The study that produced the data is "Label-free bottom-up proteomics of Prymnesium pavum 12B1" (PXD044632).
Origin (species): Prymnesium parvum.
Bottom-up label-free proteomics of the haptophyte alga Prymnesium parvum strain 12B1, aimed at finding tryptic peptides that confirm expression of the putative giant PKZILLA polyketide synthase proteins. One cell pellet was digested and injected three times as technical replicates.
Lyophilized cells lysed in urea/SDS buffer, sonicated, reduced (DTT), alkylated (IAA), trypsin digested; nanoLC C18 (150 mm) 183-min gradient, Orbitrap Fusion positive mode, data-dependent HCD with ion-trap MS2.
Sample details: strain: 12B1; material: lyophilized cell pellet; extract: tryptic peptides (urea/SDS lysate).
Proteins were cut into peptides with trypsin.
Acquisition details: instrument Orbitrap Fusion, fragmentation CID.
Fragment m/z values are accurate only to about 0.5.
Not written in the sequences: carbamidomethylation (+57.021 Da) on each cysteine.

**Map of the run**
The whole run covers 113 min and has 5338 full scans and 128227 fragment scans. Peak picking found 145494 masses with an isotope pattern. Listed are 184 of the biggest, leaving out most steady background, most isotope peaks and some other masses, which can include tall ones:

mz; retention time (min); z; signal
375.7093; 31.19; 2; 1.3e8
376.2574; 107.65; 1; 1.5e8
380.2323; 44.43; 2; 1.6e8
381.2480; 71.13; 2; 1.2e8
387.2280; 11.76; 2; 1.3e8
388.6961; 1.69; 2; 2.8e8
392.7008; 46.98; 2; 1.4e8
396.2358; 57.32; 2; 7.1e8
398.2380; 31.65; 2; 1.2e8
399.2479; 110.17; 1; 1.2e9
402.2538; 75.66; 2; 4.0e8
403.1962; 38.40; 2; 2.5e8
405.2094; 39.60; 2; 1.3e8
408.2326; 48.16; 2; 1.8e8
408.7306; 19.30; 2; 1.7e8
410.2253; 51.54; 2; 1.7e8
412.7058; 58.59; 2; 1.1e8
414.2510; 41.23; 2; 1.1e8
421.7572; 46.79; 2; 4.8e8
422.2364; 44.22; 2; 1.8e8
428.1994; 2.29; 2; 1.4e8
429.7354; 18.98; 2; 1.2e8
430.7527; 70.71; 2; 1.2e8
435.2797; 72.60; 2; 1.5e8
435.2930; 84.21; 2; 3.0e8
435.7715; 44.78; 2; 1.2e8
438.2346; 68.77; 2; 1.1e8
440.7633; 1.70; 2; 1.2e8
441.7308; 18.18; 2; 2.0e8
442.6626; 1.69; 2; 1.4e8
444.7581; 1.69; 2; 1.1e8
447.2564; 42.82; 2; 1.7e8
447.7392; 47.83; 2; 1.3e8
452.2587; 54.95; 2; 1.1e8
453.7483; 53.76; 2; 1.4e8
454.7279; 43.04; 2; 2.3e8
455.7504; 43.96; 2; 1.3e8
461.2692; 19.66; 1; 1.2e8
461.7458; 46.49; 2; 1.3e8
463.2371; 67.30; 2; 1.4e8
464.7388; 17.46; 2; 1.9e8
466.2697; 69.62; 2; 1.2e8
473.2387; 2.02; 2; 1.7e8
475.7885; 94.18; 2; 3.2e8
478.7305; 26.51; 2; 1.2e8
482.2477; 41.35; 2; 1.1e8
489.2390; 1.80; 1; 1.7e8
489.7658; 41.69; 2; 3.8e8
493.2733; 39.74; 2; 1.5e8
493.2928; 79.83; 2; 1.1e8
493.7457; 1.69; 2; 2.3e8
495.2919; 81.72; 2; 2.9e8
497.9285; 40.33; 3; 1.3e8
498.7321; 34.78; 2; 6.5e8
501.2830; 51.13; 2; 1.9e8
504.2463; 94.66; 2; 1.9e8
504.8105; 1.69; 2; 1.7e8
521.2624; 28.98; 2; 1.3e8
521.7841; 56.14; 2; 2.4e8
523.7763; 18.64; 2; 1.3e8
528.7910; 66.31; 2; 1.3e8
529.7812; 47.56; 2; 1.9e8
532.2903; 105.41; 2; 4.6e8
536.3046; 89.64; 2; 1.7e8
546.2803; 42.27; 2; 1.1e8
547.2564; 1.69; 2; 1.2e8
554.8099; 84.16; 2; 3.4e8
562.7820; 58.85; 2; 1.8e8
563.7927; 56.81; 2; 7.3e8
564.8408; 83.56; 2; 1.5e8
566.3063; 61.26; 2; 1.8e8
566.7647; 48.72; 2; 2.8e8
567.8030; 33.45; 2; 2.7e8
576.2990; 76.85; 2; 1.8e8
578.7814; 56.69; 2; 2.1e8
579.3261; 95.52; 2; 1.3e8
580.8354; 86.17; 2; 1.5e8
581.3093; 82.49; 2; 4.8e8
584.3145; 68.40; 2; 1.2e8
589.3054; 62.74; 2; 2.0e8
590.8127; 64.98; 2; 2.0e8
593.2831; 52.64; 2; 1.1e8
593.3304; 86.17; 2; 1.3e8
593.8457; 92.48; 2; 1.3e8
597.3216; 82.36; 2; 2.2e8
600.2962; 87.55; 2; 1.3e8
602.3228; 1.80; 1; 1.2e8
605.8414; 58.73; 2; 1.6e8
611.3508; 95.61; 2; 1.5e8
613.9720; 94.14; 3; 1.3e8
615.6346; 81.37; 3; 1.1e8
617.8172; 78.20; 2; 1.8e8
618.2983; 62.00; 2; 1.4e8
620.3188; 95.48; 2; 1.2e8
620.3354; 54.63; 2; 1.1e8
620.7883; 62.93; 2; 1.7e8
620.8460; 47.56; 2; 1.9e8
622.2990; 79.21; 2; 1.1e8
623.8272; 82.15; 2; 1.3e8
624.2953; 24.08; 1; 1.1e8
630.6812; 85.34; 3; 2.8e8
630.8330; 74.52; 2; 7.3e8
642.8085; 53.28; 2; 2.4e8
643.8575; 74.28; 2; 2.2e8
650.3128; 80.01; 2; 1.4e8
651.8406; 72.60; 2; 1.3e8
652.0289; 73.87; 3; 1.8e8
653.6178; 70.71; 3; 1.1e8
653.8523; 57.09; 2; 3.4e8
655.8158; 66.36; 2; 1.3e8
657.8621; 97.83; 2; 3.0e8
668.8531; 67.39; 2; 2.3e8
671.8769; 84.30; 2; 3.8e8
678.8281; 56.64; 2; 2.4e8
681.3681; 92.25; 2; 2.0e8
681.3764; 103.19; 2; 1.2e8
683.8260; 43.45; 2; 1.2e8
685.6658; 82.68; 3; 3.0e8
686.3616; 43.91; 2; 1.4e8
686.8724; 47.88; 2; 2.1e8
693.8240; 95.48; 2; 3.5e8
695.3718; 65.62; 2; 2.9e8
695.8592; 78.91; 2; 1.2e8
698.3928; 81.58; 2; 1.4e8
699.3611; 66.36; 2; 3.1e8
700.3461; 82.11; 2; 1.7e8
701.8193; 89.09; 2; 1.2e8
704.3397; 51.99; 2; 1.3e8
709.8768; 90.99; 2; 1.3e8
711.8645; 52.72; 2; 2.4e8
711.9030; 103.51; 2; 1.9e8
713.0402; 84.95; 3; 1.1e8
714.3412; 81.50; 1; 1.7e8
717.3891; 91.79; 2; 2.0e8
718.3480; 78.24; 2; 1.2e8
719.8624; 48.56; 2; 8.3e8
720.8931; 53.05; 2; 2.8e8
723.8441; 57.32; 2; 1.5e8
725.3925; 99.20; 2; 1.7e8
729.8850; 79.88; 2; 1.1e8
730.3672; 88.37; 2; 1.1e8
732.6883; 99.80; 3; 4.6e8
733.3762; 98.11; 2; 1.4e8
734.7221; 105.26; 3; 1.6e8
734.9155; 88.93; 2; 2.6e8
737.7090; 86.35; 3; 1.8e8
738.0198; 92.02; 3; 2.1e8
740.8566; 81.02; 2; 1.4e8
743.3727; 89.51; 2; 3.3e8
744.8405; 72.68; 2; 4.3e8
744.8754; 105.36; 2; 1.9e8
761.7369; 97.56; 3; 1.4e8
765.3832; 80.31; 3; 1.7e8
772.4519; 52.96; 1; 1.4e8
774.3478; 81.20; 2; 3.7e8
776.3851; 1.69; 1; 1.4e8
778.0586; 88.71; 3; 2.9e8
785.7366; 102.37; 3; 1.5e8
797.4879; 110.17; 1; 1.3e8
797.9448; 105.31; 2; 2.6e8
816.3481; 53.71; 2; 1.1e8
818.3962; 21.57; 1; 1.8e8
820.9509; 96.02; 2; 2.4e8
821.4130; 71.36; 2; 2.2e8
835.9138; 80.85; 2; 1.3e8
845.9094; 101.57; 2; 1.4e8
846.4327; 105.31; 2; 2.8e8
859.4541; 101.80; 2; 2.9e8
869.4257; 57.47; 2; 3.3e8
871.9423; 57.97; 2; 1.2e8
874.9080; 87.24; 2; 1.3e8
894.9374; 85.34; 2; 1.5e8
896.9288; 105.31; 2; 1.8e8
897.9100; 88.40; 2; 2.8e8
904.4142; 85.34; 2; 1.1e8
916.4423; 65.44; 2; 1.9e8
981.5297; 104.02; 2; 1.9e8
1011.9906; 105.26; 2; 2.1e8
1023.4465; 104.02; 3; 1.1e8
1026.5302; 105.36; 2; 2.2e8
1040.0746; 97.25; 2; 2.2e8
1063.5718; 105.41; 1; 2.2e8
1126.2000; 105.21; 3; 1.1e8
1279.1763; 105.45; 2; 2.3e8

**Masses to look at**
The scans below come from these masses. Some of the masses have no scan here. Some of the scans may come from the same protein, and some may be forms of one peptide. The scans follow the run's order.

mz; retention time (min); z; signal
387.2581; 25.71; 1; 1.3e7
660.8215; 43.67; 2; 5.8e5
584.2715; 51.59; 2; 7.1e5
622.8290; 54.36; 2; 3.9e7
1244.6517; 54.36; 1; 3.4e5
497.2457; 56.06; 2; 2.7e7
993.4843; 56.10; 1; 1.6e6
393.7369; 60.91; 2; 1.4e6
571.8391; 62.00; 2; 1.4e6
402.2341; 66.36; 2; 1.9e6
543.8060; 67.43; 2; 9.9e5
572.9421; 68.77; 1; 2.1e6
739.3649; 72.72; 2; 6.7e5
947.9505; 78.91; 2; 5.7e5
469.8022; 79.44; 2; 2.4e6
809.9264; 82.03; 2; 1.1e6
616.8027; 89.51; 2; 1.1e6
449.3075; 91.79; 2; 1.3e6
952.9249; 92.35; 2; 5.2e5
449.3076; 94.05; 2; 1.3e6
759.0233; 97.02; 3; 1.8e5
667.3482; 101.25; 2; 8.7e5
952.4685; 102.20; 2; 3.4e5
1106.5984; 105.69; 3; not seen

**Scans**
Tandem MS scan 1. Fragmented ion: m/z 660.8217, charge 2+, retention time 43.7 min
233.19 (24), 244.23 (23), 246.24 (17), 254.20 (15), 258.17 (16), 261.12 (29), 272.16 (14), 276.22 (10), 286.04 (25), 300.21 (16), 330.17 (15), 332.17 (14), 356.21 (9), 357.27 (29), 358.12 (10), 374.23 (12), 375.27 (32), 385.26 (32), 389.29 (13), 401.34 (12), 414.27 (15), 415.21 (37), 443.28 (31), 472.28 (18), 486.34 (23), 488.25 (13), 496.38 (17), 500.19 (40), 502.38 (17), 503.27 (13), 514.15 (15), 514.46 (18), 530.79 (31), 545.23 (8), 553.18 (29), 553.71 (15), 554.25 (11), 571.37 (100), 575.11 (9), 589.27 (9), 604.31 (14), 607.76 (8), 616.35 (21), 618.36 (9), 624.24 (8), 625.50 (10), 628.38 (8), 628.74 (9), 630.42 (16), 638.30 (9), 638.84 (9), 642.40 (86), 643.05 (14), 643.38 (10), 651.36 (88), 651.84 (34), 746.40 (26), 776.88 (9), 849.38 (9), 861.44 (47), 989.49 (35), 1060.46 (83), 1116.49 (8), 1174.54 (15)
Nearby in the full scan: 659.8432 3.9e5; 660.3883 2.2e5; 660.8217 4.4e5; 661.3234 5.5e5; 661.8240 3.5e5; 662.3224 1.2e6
Possible identities:
1. LFAQDQDQEVK: 0.99
From: TATA-binding protein interacting (TIP20) domain-containing protein (AB1Y20_016673, A0AB34IEE8)
Assigned peaks:
* 233.19 = a(2)
* 246.24 = y(2)
* 261.12 = b(2)
* 332.17 = b(3)
* 357.27 = y(3)-H2O
* 358.12 = y(3)-H2O+i
* 375.27 = y(3)
* 443.28 = b(4)-NH3
* 486.34 = y(4)-NH3 or y(8)-H2O^2
* 503.27 = y(4)
* 530.79 = y(9)^2
* 604.31 = y(10)^2
* 618.36 = y(5)
* 651.36 = p-H2O^2
* 746.40 = y(6)
* 861.44 = y(7)
* 989.49 = y(8)
* 1060.46 = y(9)
* 1174.54 = b(10)

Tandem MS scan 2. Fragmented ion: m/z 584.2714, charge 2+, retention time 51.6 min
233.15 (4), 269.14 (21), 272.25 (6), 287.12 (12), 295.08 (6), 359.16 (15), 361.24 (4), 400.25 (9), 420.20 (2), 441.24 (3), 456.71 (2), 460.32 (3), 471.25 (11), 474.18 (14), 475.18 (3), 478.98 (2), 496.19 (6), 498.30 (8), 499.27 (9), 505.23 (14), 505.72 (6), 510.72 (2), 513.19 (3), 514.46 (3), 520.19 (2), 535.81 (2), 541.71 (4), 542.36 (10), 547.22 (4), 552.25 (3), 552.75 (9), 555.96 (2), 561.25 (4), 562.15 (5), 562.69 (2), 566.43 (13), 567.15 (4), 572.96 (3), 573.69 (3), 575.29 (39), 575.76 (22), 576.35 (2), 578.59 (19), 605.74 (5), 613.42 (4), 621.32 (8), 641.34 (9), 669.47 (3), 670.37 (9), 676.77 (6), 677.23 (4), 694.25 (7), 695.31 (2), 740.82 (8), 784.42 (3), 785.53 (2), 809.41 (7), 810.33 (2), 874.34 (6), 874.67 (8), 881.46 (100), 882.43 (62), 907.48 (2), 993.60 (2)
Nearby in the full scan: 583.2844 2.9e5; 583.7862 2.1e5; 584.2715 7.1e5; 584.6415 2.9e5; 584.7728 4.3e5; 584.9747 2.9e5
Possible identities:
1. GTQPYFDPSR: 0.99
From: Fibronectin type III-like domain-containing protein (AB1Y20_017613, A0AB34JNX6)
Assigned peaks:
* 269.14 = b(3)-H2O
* 287.12 = b(3)
* 359.16 = y(3)
* 441.24 = y(7)^2
* 474.18 = y(4)
* 475.18 = y(4)+i
* 505.23 = y(8)^2
* 547.22 = b(5)
* 575.29 = p-H2O^2
* 621.32 = y(5)
* 677.23 = b(6)-NH3
* 694.25 = b(6)
* 695.31 = b(6)+i
* 784.42 = y(6)
* 809.41 = b(7)
* 810.33 = b(7)+i
* 881.46 = y(7)
* 882.43 = y(7)+i

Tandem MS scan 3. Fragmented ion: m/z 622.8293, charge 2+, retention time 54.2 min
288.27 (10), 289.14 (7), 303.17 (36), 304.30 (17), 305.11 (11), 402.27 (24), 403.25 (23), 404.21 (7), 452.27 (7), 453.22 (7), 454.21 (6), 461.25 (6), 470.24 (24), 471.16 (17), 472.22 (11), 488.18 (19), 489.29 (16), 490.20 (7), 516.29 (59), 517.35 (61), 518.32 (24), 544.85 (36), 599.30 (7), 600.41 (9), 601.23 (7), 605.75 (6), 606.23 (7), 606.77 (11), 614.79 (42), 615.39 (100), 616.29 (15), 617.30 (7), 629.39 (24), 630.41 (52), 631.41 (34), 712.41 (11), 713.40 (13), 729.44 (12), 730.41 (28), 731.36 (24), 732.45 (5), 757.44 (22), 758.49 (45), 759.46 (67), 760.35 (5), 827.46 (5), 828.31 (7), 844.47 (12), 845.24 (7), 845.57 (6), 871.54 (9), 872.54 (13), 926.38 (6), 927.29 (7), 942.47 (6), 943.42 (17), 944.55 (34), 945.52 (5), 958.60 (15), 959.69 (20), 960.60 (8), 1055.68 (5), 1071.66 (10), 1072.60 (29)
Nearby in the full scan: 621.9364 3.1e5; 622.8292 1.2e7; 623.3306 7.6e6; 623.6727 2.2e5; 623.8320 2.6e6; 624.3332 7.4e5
Possible identities:
1. SAESLQLNVQR: 0.99
From: 60S ribosomal protein L13 (AB1Y20_017154, A0AB34IBJ8)
Assigned peaks:
* 288.27 = b(3)
* 303.17 = y(2)
* 402.27 = y(3)
* 470.24 = b(5)-H2O
* 488.18 = b(5)
* 516.29 = y(4)
* 599.30 = b(6)-NH3
* 614.79 = p-NH3^2
* 629.39 = y(5)
* 712.41 = b(7)-NH3
* 729.44 = b(7)
* 757.44 = y(6)
* 942.47 = b(9)

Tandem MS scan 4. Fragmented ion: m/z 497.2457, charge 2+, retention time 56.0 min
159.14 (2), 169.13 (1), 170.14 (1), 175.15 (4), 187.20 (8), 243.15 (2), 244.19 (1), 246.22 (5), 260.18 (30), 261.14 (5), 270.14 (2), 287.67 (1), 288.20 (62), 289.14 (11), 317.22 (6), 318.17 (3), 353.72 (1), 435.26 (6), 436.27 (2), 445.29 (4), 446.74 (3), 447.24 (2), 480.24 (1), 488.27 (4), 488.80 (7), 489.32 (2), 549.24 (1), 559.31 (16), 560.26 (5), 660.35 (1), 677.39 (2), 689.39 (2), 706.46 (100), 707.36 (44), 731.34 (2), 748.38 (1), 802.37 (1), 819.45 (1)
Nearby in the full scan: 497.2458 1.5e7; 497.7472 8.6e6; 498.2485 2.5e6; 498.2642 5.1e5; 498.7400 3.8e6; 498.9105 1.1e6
Possible identities:
1. TWFNQAAR: 0.99
From: 60S ribosomal protein L13 (AB1Y20_017154, A0AB34IBJ8)
Assigned peaks:
* 175.15 = y(1)
* 246.22 = y(2)
* 260.18 = a(2)
* 270.14 = b(2)-H2O
* 288.20 = b(2)
* 317.22 = y(3)
* 435.26 = b(3)
* 436.27 = b(3)+i
* 445.29 = y(4)
* 446.74 = y(7)^2
* 488.27 = p-H2O^2
* 559.31 = y(5)
* 560.26 = y(5)+i
* 677.39 = b(5)
* 706.46 = y(6)
* 707.36 = y(6)+i
* 748.38 = b(6)
* 819.45 = b(7)

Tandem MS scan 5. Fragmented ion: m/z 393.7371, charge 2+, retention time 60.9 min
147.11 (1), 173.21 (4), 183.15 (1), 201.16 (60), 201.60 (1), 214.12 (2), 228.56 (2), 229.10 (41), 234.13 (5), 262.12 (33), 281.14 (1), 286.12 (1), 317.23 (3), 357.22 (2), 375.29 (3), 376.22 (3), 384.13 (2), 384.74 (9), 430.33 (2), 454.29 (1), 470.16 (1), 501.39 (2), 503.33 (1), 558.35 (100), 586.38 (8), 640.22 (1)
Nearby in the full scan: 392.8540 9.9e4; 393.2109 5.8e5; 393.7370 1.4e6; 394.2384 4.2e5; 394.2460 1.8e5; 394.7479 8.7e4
Possible identities:
1. DIGAIGLK: 0.99
From: TATA-binding protein interacting (TIP20) domain-containing protein (AB1Y20_016673, A0AB34IEE8)
Assigned peaks:
* 147.11 = y(1)
* 201.16 = a(2)
* 229.10 = b(2)
* 317.23 = y(3)
* 357.22 = b(4)
* 384.74 = p-H2O^2
* 430.33 = y(4)
* 558.35 = y(6)

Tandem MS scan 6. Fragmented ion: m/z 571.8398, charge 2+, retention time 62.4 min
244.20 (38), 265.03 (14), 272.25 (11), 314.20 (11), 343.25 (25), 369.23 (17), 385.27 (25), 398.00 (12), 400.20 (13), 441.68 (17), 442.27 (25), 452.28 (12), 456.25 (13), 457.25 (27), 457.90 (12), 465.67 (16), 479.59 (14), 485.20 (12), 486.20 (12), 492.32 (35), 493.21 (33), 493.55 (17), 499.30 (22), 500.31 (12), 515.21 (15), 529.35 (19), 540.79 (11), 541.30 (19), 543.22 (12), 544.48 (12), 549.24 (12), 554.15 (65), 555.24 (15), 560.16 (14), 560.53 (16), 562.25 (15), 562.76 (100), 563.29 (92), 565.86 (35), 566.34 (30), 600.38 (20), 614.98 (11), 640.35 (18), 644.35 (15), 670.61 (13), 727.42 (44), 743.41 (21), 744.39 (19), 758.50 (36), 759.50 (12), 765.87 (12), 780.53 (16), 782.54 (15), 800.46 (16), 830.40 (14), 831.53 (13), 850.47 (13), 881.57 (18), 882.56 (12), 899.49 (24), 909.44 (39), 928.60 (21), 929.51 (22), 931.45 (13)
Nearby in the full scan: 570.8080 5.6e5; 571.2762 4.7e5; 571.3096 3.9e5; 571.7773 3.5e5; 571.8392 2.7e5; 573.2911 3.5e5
Possible identities:
1. LTAVSAASVVPK: 0.99
From: TATA-binding protein interacting (TIP20) domain-containing protein (AB1Y20_016673, A0AB34IEE8)
Assigned peaks:
* 244.20 = y(2)
* 343.25 = y(3)
* 385.27 = b(4)
* 442.27 = y(4)
* 529.35 = y(5)
* 562.76 = p-H2O^2
* 600.38 = y(6)
* 758.50 = y(8)
* 759.50 = y(8)+i
* 782.54 = b(9)-H2O
* 800.46 = b(9)
* 881.57 = b(10)-H2O
* 882.56 = b(10)-H2O+i
* 899.49 = b(10)
* 928.60 = y(10)

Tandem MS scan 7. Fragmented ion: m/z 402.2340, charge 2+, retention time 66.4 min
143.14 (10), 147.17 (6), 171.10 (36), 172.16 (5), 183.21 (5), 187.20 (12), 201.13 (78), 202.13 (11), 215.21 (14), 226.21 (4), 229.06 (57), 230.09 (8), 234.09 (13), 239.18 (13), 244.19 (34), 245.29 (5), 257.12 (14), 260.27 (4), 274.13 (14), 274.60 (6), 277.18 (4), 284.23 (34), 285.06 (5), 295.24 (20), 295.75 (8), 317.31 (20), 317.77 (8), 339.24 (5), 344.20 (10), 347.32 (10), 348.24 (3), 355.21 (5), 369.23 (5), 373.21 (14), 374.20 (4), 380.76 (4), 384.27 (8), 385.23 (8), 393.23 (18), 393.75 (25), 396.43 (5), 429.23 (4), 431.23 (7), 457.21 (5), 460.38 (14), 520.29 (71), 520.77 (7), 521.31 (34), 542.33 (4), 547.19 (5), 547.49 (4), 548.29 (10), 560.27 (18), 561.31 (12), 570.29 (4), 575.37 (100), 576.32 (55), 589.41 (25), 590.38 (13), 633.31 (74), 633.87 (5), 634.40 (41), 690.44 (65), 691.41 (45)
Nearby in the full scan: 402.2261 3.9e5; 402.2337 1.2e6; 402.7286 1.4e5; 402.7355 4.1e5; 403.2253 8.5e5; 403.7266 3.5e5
Possible identities:
1. LGLFEPK: 0.99
From: Fibronectin type III-like domain-containing protein (AB1Y20_017613, A0AB34JNX6)
Assigned peaks:
* 143.14 = a(2)
* 147.17 = y(1)
* 171.10 = b(2)
* 226.21 = y(2)-H2O
* 244.19 = y(2)
* 284.23 = b(3)
* 317.31 = y(5)^2
* 355.21 = y(3)-H2O
* 373.21 = y(3)
* 374.20 = y(3)+i
* 393.23 = p-H2O^2
* 431.23 = b(4)
* 520.29 = y(4)
* 542.33 = b(5)-H2O
* 560.27 = b(5)
* 633.31 = y(5)
* 690.44 = y(6)

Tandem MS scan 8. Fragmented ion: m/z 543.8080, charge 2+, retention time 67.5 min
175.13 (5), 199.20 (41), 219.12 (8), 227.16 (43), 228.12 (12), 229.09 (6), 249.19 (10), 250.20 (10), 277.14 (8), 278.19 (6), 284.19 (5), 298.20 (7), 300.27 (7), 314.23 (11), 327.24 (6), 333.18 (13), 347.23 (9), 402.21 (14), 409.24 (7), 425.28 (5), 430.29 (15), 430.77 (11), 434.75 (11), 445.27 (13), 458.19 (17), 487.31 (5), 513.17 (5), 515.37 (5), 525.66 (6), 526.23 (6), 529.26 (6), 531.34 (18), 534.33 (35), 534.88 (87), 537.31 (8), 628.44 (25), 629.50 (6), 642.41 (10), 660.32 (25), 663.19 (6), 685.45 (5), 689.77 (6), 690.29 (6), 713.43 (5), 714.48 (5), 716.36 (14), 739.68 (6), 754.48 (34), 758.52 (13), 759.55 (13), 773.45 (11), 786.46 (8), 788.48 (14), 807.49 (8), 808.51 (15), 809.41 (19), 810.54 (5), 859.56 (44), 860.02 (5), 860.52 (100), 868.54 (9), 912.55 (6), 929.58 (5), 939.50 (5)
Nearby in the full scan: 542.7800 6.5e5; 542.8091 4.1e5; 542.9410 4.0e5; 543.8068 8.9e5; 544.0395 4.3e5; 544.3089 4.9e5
Possible identities:
1. LLSLEEGAVR: 0.99
From: Uncharacterized protein (AB1Y20_016518, A0AB34IAV8)
Assigned peaks:
* 175.13 = y(1)
* 199.20 = a(2)
* 227.16 = b(2)
* 314.23 = b(3)
* 327.24 = y(3)-H2O
* 402.21 = y(4)
* 409.24 = b(4)-H2O
* 430.77 = y(8)^2
* 487.31 = y(9)^2
* 531.34 = y(5)
* 534.88 = p-H2O^2
* 660.32 = y(6)
* 685.45 = b(6)
* 714.48 = a(7)
* 773.45 = y(7)
* 860.52 = y(8)
* 912.55 = b(9)

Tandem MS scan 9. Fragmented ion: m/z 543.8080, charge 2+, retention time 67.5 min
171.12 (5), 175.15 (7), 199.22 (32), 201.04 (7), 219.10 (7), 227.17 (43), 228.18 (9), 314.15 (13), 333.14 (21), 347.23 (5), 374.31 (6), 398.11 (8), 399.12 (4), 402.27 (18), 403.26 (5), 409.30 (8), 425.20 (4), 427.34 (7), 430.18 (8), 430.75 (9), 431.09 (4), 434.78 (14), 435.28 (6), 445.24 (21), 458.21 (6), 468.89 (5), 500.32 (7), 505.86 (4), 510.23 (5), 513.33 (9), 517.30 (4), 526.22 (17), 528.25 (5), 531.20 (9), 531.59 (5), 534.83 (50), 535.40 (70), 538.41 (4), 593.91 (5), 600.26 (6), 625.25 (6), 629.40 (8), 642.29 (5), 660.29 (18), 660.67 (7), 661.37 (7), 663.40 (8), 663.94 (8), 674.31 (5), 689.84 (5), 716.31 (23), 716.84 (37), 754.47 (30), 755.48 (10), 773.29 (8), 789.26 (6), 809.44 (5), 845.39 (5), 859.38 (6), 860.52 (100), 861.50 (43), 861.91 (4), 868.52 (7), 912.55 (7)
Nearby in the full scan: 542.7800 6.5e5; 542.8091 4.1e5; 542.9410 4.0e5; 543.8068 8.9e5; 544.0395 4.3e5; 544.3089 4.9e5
Same precursor as scan 8 and at about the same time. Recurring here: that scan's b(3), b(9), y(1), y(4), y(5), y(6), y(8) and y(8)^2.
Possible identities:
1. LLSLEEGAVR: 0.99
From: Uncharacterized protein (AB1Y20_016518, A0AB34IAV8)
Assigned peaks:
* 175.15 = y(1)
* 199.22 = a(2)
* 227.17 = b(2)
* 314.15 = b(3)
* 402.27 = y(4)
* 403.26 = y(4)+i
* 409.30 = b(4)-H2O
* 427.34 = b(4)
* 430.75 = y(8)^2
* 513.33 = y(5)-H2O
* 531.20 = y(5)
* 534.83 = p-H2O^2
* 642.29 = y(6)-H2O
* 660.29 = y(6)
* 860.52 = y(8)
* 861.50 = y(8)+i
* 912.55 = b(9)

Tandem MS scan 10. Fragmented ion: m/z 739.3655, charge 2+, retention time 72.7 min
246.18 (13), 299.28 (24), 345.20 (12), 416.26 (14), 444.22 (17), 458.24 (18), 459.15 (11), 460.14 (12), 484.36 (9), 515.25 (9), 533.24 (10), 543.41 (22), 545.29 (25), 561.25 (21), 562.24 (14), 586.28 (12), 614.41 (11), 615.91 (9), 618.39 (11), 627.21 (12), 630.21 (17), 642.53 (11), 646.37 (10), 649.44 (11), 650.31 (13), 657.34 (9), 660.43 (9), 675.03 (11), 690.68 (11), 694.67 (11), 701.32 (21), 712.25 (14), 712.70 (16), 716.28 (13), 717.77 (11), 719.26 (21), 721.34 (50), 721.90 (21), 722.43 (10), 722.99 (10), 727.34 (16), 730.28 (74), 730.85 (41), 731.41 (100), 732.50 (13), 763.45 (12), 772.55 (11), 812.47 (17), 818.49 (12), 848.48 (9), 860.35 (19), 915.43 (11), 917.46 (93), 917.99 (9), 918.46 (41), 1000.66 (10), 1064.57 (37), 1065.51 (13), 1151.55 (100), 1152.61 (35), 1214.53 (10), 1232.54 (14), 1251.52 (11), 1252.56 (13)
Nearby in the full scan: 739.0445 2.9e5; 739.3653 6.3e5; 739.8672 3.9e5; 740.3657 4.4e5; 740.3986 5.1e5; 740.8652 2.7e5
Possible identities:
1. LGGVSFGEGEEAVAR: 0.99
From: Uncharacterized protein (AB1Y20_016518, A0AB34IAV8)
Assigned peaks:
* 246.18 = y(2)
* 299.28 = a(4)
* 345.20 = y(3)
* 416.26 = y(4)
* 533.24 = a(6) or y(10)^2
* 545.29 = y(5)
* 561.25 = b(6)
* 618.39 = b(7)
* 657.34 = y(6)-NH3
* 730.28 = p-H2O^2
* 731.41 = y(7)
* 732.50 = y(7)+i
* 860.35 = y(8)
* 915.43 = b(10)-H2O
* 917.46 = y(9)
* 1064.57 = y(10)
* 1065.51 = y(10)+i
* 1151.55 = y(11)
* 1152.61 = y(11)+i
* 1214.53 = b(13)-H2O
* 1232.54 = b(13)

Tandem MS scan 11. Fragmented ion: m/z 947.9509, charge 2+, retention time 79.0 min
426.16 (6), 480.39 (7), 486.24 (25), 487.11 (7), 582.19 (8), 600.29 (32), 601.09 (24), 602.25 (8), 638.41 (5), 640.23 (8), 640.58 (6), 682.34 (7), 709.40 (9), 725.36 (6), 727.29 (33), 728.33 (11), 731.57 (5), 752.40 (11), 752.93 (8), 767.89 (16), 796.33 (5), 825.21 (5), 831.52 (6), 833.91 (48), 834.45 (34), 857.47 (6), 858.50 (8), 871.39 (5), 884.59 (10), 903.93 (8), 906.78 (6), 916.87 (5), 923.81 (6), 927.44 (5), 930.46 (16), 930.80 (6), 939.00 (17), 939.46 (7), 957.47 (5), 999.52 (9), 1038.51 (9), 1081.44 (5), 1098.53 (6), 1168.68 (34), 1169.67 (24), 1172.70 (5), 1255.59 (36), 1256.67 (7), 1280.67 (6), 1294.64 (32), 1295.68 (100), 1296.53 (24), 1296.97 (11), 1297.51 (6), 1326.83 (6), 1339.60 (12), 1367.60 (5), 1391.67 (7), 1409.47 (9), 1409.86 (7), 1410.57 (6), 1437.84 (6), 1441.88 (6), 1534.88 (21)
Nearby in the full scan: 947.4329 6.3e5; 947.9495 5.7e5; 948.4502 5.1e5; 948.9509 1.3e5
Possible identities:
1. LDPQDASPDVELEPVDR: 0.99
From: N-acetyltransferase domain-containing protein (AB1Y20_003343, A0AB34JE80)
Assigned peaks:
* 426.16 = a(4)
* 486.24 = y(4)
* 487.11 = y(4)+i
* 640.23 = b(6)
* 709.40 = b(7)-H2O
* 727.29 = b(7)
* 728.33 = y(6)
* 796.33 = a(8)
* 833.91 = y(15)^2
* 857.47 = y(7)
* 939.00 = p-H2O^2
* 1038.51 = b(10)
* 1168.68 = y(10)
* 1169.67 = y(10)+i
* 1255.59 = y(11)
* 1256.67 = y(11)+i
* 1280.67 = b(12)
* 1391.67 = b(13)-H2O
* 1409.47 = b(13)

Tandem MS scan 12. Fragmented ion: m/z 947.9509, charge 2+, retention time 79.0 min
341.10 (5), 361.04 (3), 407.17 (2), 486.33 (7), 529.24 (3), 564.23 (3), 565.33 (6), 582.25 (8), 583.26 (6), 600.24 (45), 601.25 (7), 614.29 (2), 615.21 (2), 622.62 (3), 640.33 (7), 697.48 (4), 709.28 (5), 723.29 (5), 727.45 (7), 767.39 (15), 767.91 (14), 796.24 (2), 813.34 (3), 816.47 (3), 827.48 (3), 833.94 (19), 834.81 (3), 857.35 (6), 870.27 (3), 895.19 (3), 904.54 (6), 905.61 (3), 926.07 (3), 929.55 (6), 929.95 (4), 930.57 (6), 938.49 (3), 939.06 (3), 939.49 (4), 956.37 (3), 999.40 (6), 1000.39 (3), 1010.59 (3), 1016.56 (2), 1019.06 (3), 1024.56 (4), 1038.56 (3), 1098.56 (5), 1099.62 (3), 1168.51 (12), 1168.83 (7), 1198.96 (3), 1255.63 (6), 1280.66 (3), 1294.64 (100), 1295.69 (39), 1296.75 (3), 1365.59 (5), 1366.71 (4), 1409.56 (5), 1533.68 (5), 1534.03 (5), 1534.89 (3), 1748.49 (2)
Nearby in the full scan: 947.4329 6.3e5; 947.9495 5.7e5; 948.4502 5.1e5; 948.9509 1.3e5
Same precursor as scan 11 and at about the same time. Recurring here: that scan's b(10), b(12), b(13), y(4), y(7), y(10), y(11) and y(15)^2.
Possible identities:
1. LDPQDASPDVELEPVDR: 0.90
From: N-acetyltransferase domain-containing protein (AB1Y20_003343, A0AB34JE80)
Assigned peaks:
* 486.33 = y(4)
* 615.21 = y(5)
* 640.33 = b(6)
* 709.28 = b(7)-H2O
* 727.45 = b(7)
* 833.94 = y(15)^2
* 857.35 = y(7)
* 938.49 = y(8)-H2O
* 939.06 = p-H2O^2
* 1010.59 = a(10)
* 1038.56 = b(10)
* 1168.51 = y(10)
* 1255.63 = y(11)
* 1280.66 = b(12)
* 1409.56 = b(13)

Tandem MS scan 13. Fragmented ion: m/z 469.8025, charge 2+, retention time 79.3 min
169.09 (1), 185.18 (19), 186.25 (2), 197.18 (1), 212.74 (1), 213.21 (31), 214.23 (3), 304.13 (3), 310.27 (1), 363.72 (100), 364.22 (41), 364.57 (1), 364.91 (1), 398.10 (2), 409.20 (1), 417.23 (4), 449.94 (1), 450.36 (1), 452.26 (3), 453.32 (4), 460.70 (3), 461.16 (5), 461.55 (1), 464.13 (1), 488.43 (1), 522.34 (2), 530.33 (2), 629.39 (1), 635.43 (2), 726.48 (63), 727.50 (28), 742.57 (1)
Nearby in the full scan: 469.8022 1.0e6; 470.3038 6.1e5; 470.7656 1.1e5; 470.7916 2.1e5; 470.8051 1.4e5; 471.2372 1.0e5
Possible identities:
1. VLPVLLER: 0.99
From: TATA-binding protein interacting (TIP20) domain-containing protein (AB1Y20_016673, A0AB34IEE8)
Assigned peaks:
* 185.18 = a(2)
* 213.21 = b(2)
* 304.13 = y(2)
* 363.72 = y(6)^2
* 417.23 = y(3)
* 460.70 = p-H2O^2
* 522.34 = b(5)
* 635.43 = b(6)
* 726.48 = y(6)
* 727.50 = y(6)+i

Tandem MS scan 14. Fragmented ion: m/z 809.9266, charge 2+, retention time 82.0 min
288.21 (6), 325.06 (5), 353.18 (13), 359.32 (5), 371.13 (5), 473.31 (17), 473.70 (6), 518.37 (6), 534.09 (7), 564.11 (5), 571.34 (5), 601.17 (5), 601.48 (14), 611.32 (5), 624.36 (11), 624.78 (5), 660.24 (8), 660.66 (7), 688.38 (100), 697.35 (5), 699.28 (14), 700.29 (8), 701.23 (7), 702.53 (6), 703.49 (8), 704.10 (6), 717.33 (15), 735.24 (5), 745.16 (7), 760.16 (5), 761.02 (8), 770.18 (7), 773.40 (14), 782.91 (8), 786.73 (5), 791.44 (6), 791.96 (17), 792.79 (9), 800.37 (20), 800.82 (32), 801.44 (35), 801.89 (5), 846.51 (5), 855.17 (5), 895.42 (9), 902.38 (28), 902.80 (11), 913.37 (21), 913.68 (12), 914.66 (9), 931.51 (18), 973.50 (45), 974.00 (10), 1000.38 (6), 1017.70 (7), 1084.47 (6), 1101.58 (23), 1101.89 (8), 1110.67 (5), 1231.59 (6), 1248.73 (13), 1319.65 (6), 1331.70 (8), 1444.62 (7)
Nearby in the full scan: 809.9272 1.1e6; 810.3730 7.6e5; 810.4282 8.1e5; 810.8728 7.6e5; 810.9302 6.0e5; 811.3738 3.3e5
Possible identities:
1. EVAAFQATISQNALR: 0.99
From: TATA-binding protein interacting (TIP20) domain-containing protein (AB1Y20_016673, A0AB34IEE8)
Assigned peaks:
* 288.21 = y(2)
* 353.18 = b(4)-H2O
* 359.32 = y(3)
* 371.13 = b(4)
* 473.31 = y(4)
* 518.37 = b(5)
* 601.48 = y(5)
* 624.78 = y(11)^2
* 688.38 = y(6)
* 699.28 = b(7)-H2O
* 717.33 = b(7)
* 800.37 = b(8)-H2O
* 800.82 = p-H2O^2
* 801.44 = y(7)
* 902.38 = y(8)
* 931.51 = b(9)
* 973.50 = y(9)
* 1101.58 = y(10)
* 1231.59 = y(11)-NH3
* 1248.73 = y(11)
* 1319.65 = y(12)
* 1331.70 = b(13)
* 1444.62 = b(14)

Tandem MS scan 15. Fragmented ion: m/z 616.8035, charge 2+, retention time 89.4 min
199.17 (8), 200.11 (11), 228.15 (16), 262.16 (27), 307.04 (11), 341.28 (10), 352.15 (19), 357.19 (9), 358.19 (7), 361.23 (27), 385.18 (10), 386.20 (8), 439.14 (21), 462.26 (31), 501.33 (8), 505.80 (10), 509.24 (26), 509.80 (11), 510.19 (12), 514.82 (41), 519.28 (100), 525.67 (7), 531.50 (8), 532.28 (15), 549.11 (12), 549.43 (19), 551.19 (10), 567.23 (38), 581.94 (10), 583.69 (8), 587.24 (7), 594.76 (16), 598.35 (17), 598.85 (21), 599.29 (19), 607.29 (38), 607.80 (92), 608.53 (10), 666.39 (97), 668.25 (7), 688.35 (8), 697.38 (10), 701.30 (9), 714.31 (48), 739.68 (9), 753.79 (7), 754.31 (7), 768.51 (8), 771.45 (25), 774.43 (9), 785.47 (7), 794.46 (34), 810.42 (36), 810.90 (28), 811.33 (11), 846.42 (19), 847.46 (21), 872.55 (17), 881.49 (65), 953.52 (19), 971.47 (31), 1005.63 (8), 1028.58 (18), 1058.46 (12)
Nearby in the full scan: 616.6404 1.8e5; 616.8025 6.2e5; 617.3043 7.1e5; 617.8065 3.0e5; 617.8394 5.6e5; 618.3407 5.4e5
Possible identities:
1. GFFSQFGTVSR: 0.99
From: RRM domain-containing protein (AB1Y20_012878, A0AB34IJ44)
Assigned peaks:
* 262.16 = y(2)
* 352.15 = b(3)
* 361.23 = y(3)
* 439.14 = b(4)
* 462.26 = y(4)
* 501.33 = y(5)-H2O
* 514.82 = y(9)^2
* 519.28 = y(5)
* 567.23 = b(5)
* 607.80 = p-H2O^2
* 666.39 = y(6)
* 697.38 = b(6)-NH3
* 714.31 = b(6)
* 754.31 = b(7)-NH3
* 771.45 = b(7)
* 794.46 = y(7)
* 881.49 = y(8)
* 953.52 = b(9)-H2O
* 971.47 = b(9)
* 1028.58 = y(9)
* 1058.46 = b(10)

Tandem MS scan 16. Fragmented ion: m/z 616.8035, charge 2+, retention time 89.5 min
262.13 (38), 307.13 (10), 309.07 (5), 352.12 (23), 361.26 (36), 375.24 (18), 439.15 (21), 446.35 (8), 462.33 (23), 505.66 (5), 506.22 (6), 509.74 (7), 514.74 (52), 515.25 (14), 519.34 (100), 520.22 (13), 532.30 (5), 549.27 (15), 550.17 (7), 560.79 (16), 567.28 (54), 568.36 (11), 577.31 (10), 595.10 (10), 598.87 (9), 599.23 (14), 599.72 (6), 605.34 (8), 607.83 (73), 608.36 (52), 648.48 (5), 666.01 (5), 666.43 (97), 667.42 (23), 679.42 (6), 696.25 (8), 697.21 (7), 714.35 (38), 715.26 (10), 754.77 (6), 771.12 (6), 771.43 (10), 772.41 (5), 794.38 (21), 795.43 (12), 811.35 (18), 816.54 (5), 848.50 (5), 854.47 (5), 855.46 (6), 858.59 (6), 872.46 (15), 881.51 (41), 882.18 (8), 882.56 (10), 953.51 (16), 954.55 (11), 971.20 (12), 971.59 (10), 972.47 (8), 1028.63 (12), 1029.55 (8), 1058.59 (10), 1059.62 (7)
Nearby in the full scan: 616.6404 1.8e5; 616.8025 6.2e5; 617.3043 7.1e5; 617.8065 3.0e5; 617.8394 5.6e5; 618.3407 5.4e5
Same precursor as scan 15 and at about the same time. Shared peaks include that scan's y(3), y(4), y(5), y(6), y(7), y(8), y(9) and y(9)^2.
Possible identities:
1. GFFSQFGTVSR: 0.99
From: RRM domain-containing protein (AB1Y20_012878, A0AB34IJ44)
Assigned peaks:
* 262.13 = y(2)
* 352.12 = b(3)
* 361.26 = y(3)
* 439.15 = b(4)
* 462.33 = y(4)
* 514.74 = y(9)^2
* 519.34 = y(5)
* 520.22 = y(5)+i
* 549.27 = b(5)-H2O
* 567.28 = b(5)
* 568.36 = b(5)+i
* 607.83 = p-H2O^2
* 648.48 = y(6)-H2O
* 666.43 = y(6)
* 667.42 = y(6)+i
* 696.25 = b(6)-H2O
* 714.35 = b(6)
* 715.26 = b(6)+i
* 771.43 = b(7)
* 772.41 = b(7)+i
* 794.38 = y(7)
* 795.43 = y(7)+i
* 854.47 = b(8)-H2O
* 855.46 = b(8)-NH3
* 872.46 = b(8)
* 881.51 = y(8)
* 953.51 = b(9)-H2O
* 954.55 = b(9)-H2O+i
* 971.59 = b(9)
* 972.47 = b(9)+i
* 1028.63 = y(9)
* 1029.55 = y(9)+i
* 1058.59 = b(10)
* 1059.62 = b(10)+i

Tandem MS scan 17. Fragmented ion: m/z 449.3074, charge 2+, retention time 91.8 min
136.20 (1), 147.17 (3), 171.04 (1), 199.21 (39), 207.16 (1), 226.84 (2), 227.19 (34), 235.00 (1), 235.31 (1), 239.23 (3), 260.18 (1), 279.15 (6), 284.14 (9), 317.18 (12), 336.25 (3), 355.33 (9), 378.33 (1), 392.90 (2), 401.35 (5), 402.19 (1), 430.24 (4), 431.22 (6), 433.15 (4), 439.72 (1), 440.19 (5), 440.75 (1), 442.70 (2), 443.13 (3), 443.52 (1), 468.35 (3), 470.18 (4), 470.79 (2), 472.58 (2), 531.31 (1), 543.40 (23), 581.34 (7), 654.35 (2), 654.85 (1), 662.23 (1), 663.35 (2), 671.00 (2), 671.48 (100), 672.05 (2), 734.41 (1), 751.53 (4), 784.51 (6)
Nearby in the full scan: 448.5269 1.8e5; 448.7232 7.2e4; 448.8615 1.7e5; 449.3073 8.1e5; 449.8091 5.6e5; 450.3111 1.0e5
Possible identities:
1. LLQLLGLK: 0.75
2. LLQLLGIK: 0.20
From: Uncharacterized protein (AB1Y20_016518, A0AB34IAV8)
Assigned peaks under the best match:
* 147.17 = y(1)
* 199.21 = a(2)
* 227.19 = b(2)
* 317.18 = y(3)
* 336.25 = y(6)^2
* 355.33 = b(3)
* 392.90 = y(7)^2
* 430.24 = y(4)
* 468.35 = b(4)
* 543.40 = y(5)
* 581.34 = b(5)
* 671.48 = y(6)
* 751.53 = b(7)
* 784.51 = y(7)

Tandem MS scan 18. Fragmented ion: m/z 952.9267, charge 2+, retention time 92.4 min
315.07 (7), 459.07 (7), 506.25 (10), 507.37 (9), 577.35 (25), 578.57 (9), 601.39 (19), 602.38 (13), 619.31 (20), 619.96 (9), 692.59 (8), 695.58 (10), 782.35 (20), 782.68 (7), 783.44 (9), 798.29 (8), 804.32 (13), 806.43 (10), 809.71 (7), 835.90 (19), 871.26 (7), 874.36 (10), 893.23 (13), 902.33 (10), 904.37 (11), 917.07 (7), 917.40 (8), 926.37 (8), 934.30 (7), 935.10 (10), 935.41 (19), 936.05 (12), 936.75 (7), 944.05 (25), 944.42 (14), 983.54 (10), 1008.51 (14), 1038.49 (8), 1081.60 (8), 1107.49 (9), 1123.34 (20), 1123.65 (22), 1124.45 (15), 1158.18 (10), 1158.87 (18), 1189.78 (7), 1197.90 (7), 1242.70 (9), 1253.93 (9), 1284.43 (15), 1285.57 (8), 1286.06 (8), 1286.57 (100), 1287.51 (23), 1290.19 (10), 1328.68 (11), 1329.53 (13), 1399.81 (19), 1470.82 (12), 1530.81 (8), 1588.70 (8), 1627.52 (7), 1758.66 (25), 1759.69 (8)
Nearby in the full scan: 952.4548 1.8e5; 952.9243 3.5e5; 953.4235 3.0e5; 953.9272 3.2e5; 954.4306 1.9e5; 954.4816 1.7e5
Possible identities:
1. GTEFAIYDDSNDPYGLK: 0.99
From: Uncharacterized protein (AB1Y20_016518, A0AB34IAV8)
Assigned peaks:
* 506.25 = b(5)
* 577.35 = y(5)
* 601.39 = b(6)-H2O
* 619.31 = b(6)
* 692.59 = y(6)
* 782.35 = b(7)
* 806.43 = y(7)
* 809.71 = y(14)^2
* 893.23 = y(8)
* 944.05 = p-H2O^2
* 1008.51 = y(9)
* 1081.60 = b(10)-H2O
* 1123.65 = y(10)
* 1286.57 = y(11)
* 1287.51 = y(11)+i
* 1328.68 = b(12)
* 1399.81 = y(12)
* 1470.82 = y(13)
* 1588.70 = b(14)
* 1627.52 = b(15)-H2O
* 1758.66 = b(16)
* 1759.69 = b(16)+i

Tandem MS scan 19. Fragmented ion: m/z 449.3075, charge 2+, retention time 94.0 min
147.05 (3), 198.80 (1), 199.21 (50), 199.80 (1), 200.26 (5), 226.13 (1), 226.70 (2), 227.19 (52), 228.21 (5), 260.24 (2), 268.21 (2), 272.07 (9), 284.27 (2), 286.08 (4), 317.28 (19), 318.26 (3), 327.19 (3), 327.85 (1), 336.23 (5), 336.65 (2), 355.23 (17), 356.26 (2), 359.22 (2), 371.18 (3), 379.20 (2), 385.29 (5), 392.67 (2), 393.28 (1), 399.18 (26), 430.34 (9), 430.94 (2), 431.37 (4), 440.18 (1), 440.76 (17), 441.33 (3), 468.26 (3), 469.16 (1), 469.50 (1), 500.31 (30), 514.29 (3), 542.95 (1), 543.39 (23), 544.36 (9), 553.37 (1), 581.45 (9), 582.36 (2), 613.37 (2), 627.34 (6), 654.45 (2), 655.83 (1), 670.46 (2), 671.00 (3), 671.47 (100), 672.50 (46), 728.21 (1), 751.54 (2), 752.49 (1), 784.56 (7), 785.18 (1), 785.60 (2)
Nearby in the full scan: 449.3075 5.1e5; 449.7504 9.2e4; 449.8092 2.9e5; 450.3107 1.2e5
Possible identities:
1. LLQLLGLK: 0.75
2. LLQLLGIK: 0.20
From: Uncharacterized protein (AB1Y20_016518, A0AB34IAV8)
Assigned peaks under the best match:
* 147.05 = y(1)
* 199.21 = a(2)
* 227.19 = b(2)
* 260.24 = y(2)
* 272.07 = y(5)^2
* 317.28 = y(3)
* 327.19 = a(3)
* 336.23 = y(6)^2
* 355.23 = b(3)
* 356.26 = b(3)+i
* 430.34 = y(4)
* 468.26 = b(4)
* 469.16 = b(4)+i
* 543.39 = y(5)
* 544.36 = y(5)+i
* 581.45 = b(5)
* 582.36 = b(5)+i
* 654.45 = y(6)-NH3
* 671.47 = y(6)
* 672.50 = y(6)+i
* 751.54 = b(7)
* 752.49 = b(7)+i
* 784.56 = y(7)

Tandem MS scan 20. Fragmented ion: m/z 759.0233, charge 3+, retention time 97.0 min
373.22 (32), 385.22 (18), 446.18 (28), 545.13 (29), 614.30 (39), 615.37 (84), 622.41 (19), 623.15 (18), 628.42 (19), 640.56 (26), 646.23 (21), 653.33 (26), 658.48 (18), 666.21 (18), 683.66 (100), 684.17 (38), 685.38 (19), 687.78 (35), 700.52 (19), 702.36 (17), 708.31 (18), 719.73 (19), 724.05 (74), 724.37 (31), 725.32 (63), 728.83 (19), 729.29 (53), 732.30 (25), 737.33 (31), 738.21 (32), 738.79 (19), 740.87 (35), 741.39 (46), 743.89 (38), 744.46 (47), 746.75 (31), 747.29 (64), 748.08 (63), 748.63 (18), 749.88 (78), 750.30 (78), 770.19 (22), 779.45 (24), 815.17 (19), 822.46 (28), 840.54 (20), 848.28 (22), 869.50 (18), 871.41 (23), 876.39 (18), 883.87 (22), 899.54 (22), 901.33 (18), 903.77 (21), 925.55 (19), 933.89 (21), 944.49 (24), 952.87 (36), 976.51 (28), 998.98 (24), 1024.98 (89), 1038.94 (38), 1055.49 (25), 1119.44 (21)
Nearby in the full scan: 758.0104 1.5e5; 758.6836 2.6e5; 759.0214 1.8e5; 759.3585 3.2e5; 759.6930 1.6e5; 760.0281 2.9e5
Possible identities: unidentified

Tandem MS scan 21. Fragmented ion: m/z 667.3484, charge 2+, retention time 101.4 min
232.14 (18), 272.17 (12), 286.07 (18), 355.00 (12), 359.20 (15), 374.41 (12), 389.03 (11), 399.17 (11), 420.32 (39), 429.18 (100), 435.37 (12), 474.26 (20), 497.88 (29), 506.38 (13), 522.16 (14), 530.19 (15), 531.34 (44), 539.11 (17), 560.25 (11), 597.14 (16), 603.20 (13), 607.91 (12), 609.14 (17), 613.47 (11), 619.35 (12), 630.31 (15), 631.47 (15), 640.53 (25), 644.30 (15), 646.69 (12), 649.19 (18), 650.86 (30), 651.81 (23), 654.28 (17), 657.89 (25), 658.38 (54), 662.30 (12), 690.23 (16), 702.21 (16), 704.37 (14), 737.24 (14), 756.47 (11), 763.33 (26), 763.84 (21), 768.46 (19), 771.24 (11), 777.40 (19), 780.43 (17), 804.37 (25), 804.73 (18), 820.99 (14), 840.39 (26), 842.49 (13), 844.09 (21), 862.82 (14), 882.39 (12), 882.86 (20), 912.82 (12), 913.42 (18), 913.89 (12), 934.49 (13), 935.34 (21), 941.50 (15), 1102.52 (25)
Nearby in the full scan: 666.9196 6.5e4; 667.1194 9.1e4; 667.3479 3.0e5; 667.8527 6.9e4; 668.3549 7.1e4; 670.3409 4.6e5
Possible identities:
1. TLALMCLGEIGR: 0.99
From: TATA-binding protein interacting (TIP20) domain-containing protein (AB1Y20_016673, A0AB34IEE8)
Assigned peaks:
* 232.14 = y(2)
* 286.07 = b(3)
* 399.17 = b(4)
* 474.26 = y(4)
* 530.19 = b(5)
* 531.34 = y(5)
* 560.25 = y(10)^2
* 644.30 = y(6)
* 658.38 = p-H2O^2
* 690.23 = b(6)
* 804.37 = y(7)
* 842.49 = b(8)-H2O
* 935.34 = y(8)
* 1102.52 = b(10)

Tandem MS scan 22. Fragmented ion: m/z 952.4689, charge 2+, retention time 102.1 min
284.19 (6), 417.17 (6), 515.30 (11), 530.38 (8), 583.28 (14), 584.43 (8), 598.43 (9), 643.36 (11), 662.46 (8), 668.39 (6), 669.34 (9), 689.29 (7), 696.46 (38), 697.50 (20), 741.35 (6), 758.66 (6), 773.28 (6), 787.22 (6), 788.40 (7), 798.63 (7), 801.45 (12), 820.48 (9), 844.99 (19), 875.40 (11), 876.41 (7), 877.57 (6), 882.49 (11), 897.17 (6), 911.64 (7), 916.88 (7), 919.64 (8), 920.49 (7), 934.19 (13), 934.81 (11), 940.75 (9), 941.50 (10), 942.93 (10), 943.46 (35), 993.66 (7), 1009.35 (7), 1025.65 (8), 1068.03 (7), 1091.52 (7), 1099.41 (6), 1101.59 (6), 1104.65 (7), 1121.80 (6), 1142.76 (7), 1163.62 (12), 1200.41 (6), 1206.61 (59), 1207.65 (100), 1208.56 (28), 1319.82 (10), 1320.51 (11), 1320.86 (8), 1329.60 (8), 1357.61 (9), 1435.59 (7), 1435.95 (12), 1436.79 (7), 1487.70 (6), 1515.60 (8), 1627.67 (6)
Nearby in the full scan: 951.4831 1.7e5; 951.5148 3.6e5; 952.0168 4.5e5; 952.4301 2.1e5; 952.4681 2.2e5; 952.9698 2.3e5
Possible identities:
1. QLFGENEDEAQLLLER: 0.90
From: Uncharacterized protein (AB1Y20_016518, A0AB34IAV8)
Assigned peaks:
* 417.17 = y(3)
* 530.38 = y(4)
* 643.36 = y(5)
* 689.29 = b(6)
* 758.66 = y(13)^2
* 801.45 = b(7)-NH3
* 943.46 = p-H2O^2
* 1329.60 = y(11)
* 1357.61 = b(12)-NH3
* 1487.70 = b(13)
* 1515.60 = y(13)

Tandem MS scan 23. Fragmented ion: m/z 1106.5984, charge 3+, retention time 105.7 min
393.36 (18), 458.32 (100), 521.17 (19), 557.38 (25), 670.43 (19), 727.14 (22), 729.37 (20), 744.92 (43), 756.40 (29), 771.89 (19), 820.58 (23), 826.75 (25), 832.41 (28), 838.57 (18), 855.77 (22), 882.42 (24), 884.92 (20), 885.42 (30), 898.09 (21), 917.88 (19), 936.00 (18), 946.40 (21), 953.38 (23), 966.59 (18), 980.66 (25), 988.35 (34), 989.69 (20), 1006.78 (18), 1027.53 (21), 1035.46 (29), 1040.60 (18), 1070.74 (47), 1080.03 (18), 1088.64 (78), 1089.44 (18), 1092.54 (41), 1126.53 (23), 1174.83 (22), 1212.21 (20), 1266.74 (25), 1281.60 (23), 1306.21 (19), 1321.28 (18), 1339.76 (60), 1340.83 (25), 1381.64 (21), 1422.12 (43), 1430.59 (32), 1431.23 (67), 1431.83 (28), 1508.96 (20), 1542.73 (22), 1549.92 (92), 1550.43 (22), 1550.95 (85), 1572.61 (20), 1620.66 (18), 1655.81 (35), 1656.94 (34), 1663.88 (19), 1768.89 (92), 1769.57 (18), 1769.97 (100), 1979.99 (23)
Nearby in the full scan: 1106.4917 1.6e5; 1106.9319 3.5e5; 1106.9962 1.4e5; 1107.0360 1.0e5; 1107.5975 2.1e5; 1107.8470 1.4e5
Possible identities:
1. AGDADAAALGSATQLTGALLPLPAASSAVQAVPITK: 0.90
From: 60S ribosomal protein L13 (AB1Y20_017154, A0AB34IBJ8)
Assigned peaks:
* 458.32 = y(4)
* 557.38 = y(5)
* 670.43 = y(14)^2
* 727.14 = y(15)^2
* 756.40 = b(9) or y(7)
* 771.89 = b(18)^2
* 838.57 = y(8)-NH3
* 882.42 = b(11)-H2O
* 885.42 = b(20)^2
* 953.38 = b(12)-H2O
* 1281.60 = b(29)^2 or y(27)^2
* 1339.76 = y(14)
* 1340.83 = y(14)+i
* 1381.64 = b(31)^2
* 1431.23 = b(32)^2
* 1542.73 = b(18)
* 1549.92 = y(16)
* 1655.81 = b(19)
* 1656.94 = b(19)+i
* 1768.89 = b(20)

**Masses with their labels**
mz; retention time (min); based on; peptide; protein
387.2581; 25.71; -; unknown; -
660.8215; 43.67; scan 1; LFAQDQDQEVK; TATA-binding protein interacting (TIP20) domain-containing protein (A0AB34IEE8)
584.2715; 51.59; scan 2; GTQPYFDPSR; Fibronectin type III-like domain-containing protein (A0AB34JNX6)
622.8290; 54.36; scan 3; SAESLQLNVQR; 60S ribosomal protein L13 (A0AB34IBJ8)
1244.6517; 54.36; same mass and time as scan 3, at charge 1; SAESLQLNVQR; 60S ribosomal protein L13 (A0AB34IBJ8)
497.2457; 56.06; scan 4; TWFNQAAR; 60S ribosomal protein L13 (A0AB34IBJ8)
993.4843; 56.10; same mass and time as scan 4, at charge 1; TWFNQAAR; 60S ribosomal protein L13 (A0AB34IBJ8)
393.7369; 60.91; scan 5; DIGAIGLK; TATA-binding protein interacting (TIP20) domain-containing protein (A0AB34IEE8)
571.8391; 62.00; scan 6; LTAVSAASVVPK; TATA-binding protein interacting (TIP20) domain-containing protein (A0AB34IEE8)
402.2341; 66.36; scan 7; LGLFEPK; Fibronectin type III-like domain-containing protein (A0AB34JNX6)
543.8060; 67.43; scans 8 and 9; LLSLEEGAVR; Uncharacterized protein (A0AB34IAV8)
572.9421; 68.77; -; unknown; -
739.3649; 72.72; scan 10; LGGVSFGEGEEAVAR; Uncharacterized protein (A0AB34IAV8)
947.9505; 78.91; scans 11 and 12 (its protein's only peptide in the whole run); LDPQDASPDVELEPVDR; N-acetyltransferase domain-containing protein (A0AB34JE80) (rests on one peptide)
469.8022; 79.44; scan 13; VLPVLLER; TATA-binding protein interacting (TIP20) domain-containing protein (A0AB34IEE8)
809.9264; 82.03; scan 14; EVAAFQATISQNALR; TATA-binding protein interacting (TIP20) domain-containing protein (A0AB34IEE8)
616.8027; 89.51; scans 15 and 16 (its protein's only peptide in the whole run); GFFSQFGTVSR; RRM domain-containing protein (A0AB34IJ44) (rests on one peptide)
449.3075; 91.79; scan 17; LLQLLGLK (I or L uncertain); Uncharacterized protein (A0AB34IAV8)
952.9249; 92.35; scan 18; GTEFAIYDDSNDPYGLK; Uncharacterized protein (A0AB34IAV8)
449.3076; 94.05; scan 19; LLQLLGLK (I or L uncertain); Uncharacterized protein (A0AB34IAV8)
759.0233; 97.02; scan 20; unknown; -
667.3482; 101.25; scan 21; TLALMCLGEIGR; TATA-binding protein interacting (TIP20) domain-containing protein (A0AB34IEE8)
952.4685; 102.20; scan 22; QLFGENEDEAQLLLER; Uncharacterized protein (A0AB34IAV8)
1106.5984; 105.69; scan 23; AGDADAAALGSATQLTGALLPLPAASSAVQAVPITK; 60S ribosomal protein L13 (A0AB34IBJ8)

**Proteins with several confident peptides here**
- Scans 1, 5, 6, 13, 14 and 21: 6 peptides of TATA-binding protein interacting (TIP20) domain-containing protein (AB1Y20_016673, A0AB34IEE8). These scans cover residues 102-109, 287-301, 575-585, 610-617, 842-853 and 961-972 of its 1232 residues.
- Scans 2 and 7: 2 peptides of Fibronectin type III-like domain-containing protein (AB1Y20_017613, A0AB34JNX6). These scans cover residues 354-370 of its 753 residues.
- Scans 3, 4 and 23: 3 peptides of 60S ribosomal protein L13 (AB1Y20_017154, A0AB34IBJ8). These scans cover residues 24-31, 106-116 and 136-171 of its 207 residues.
- Scans 8, 9, 10, 17, 18, 19 and 22: 5 peptides of Uncharacterized protein (AB1Y20_016518, A0AB34IAV8). These scans cover residues 12-21, 269-283, 532-547, 655-662 and 1142-1158 of its 1621 residues.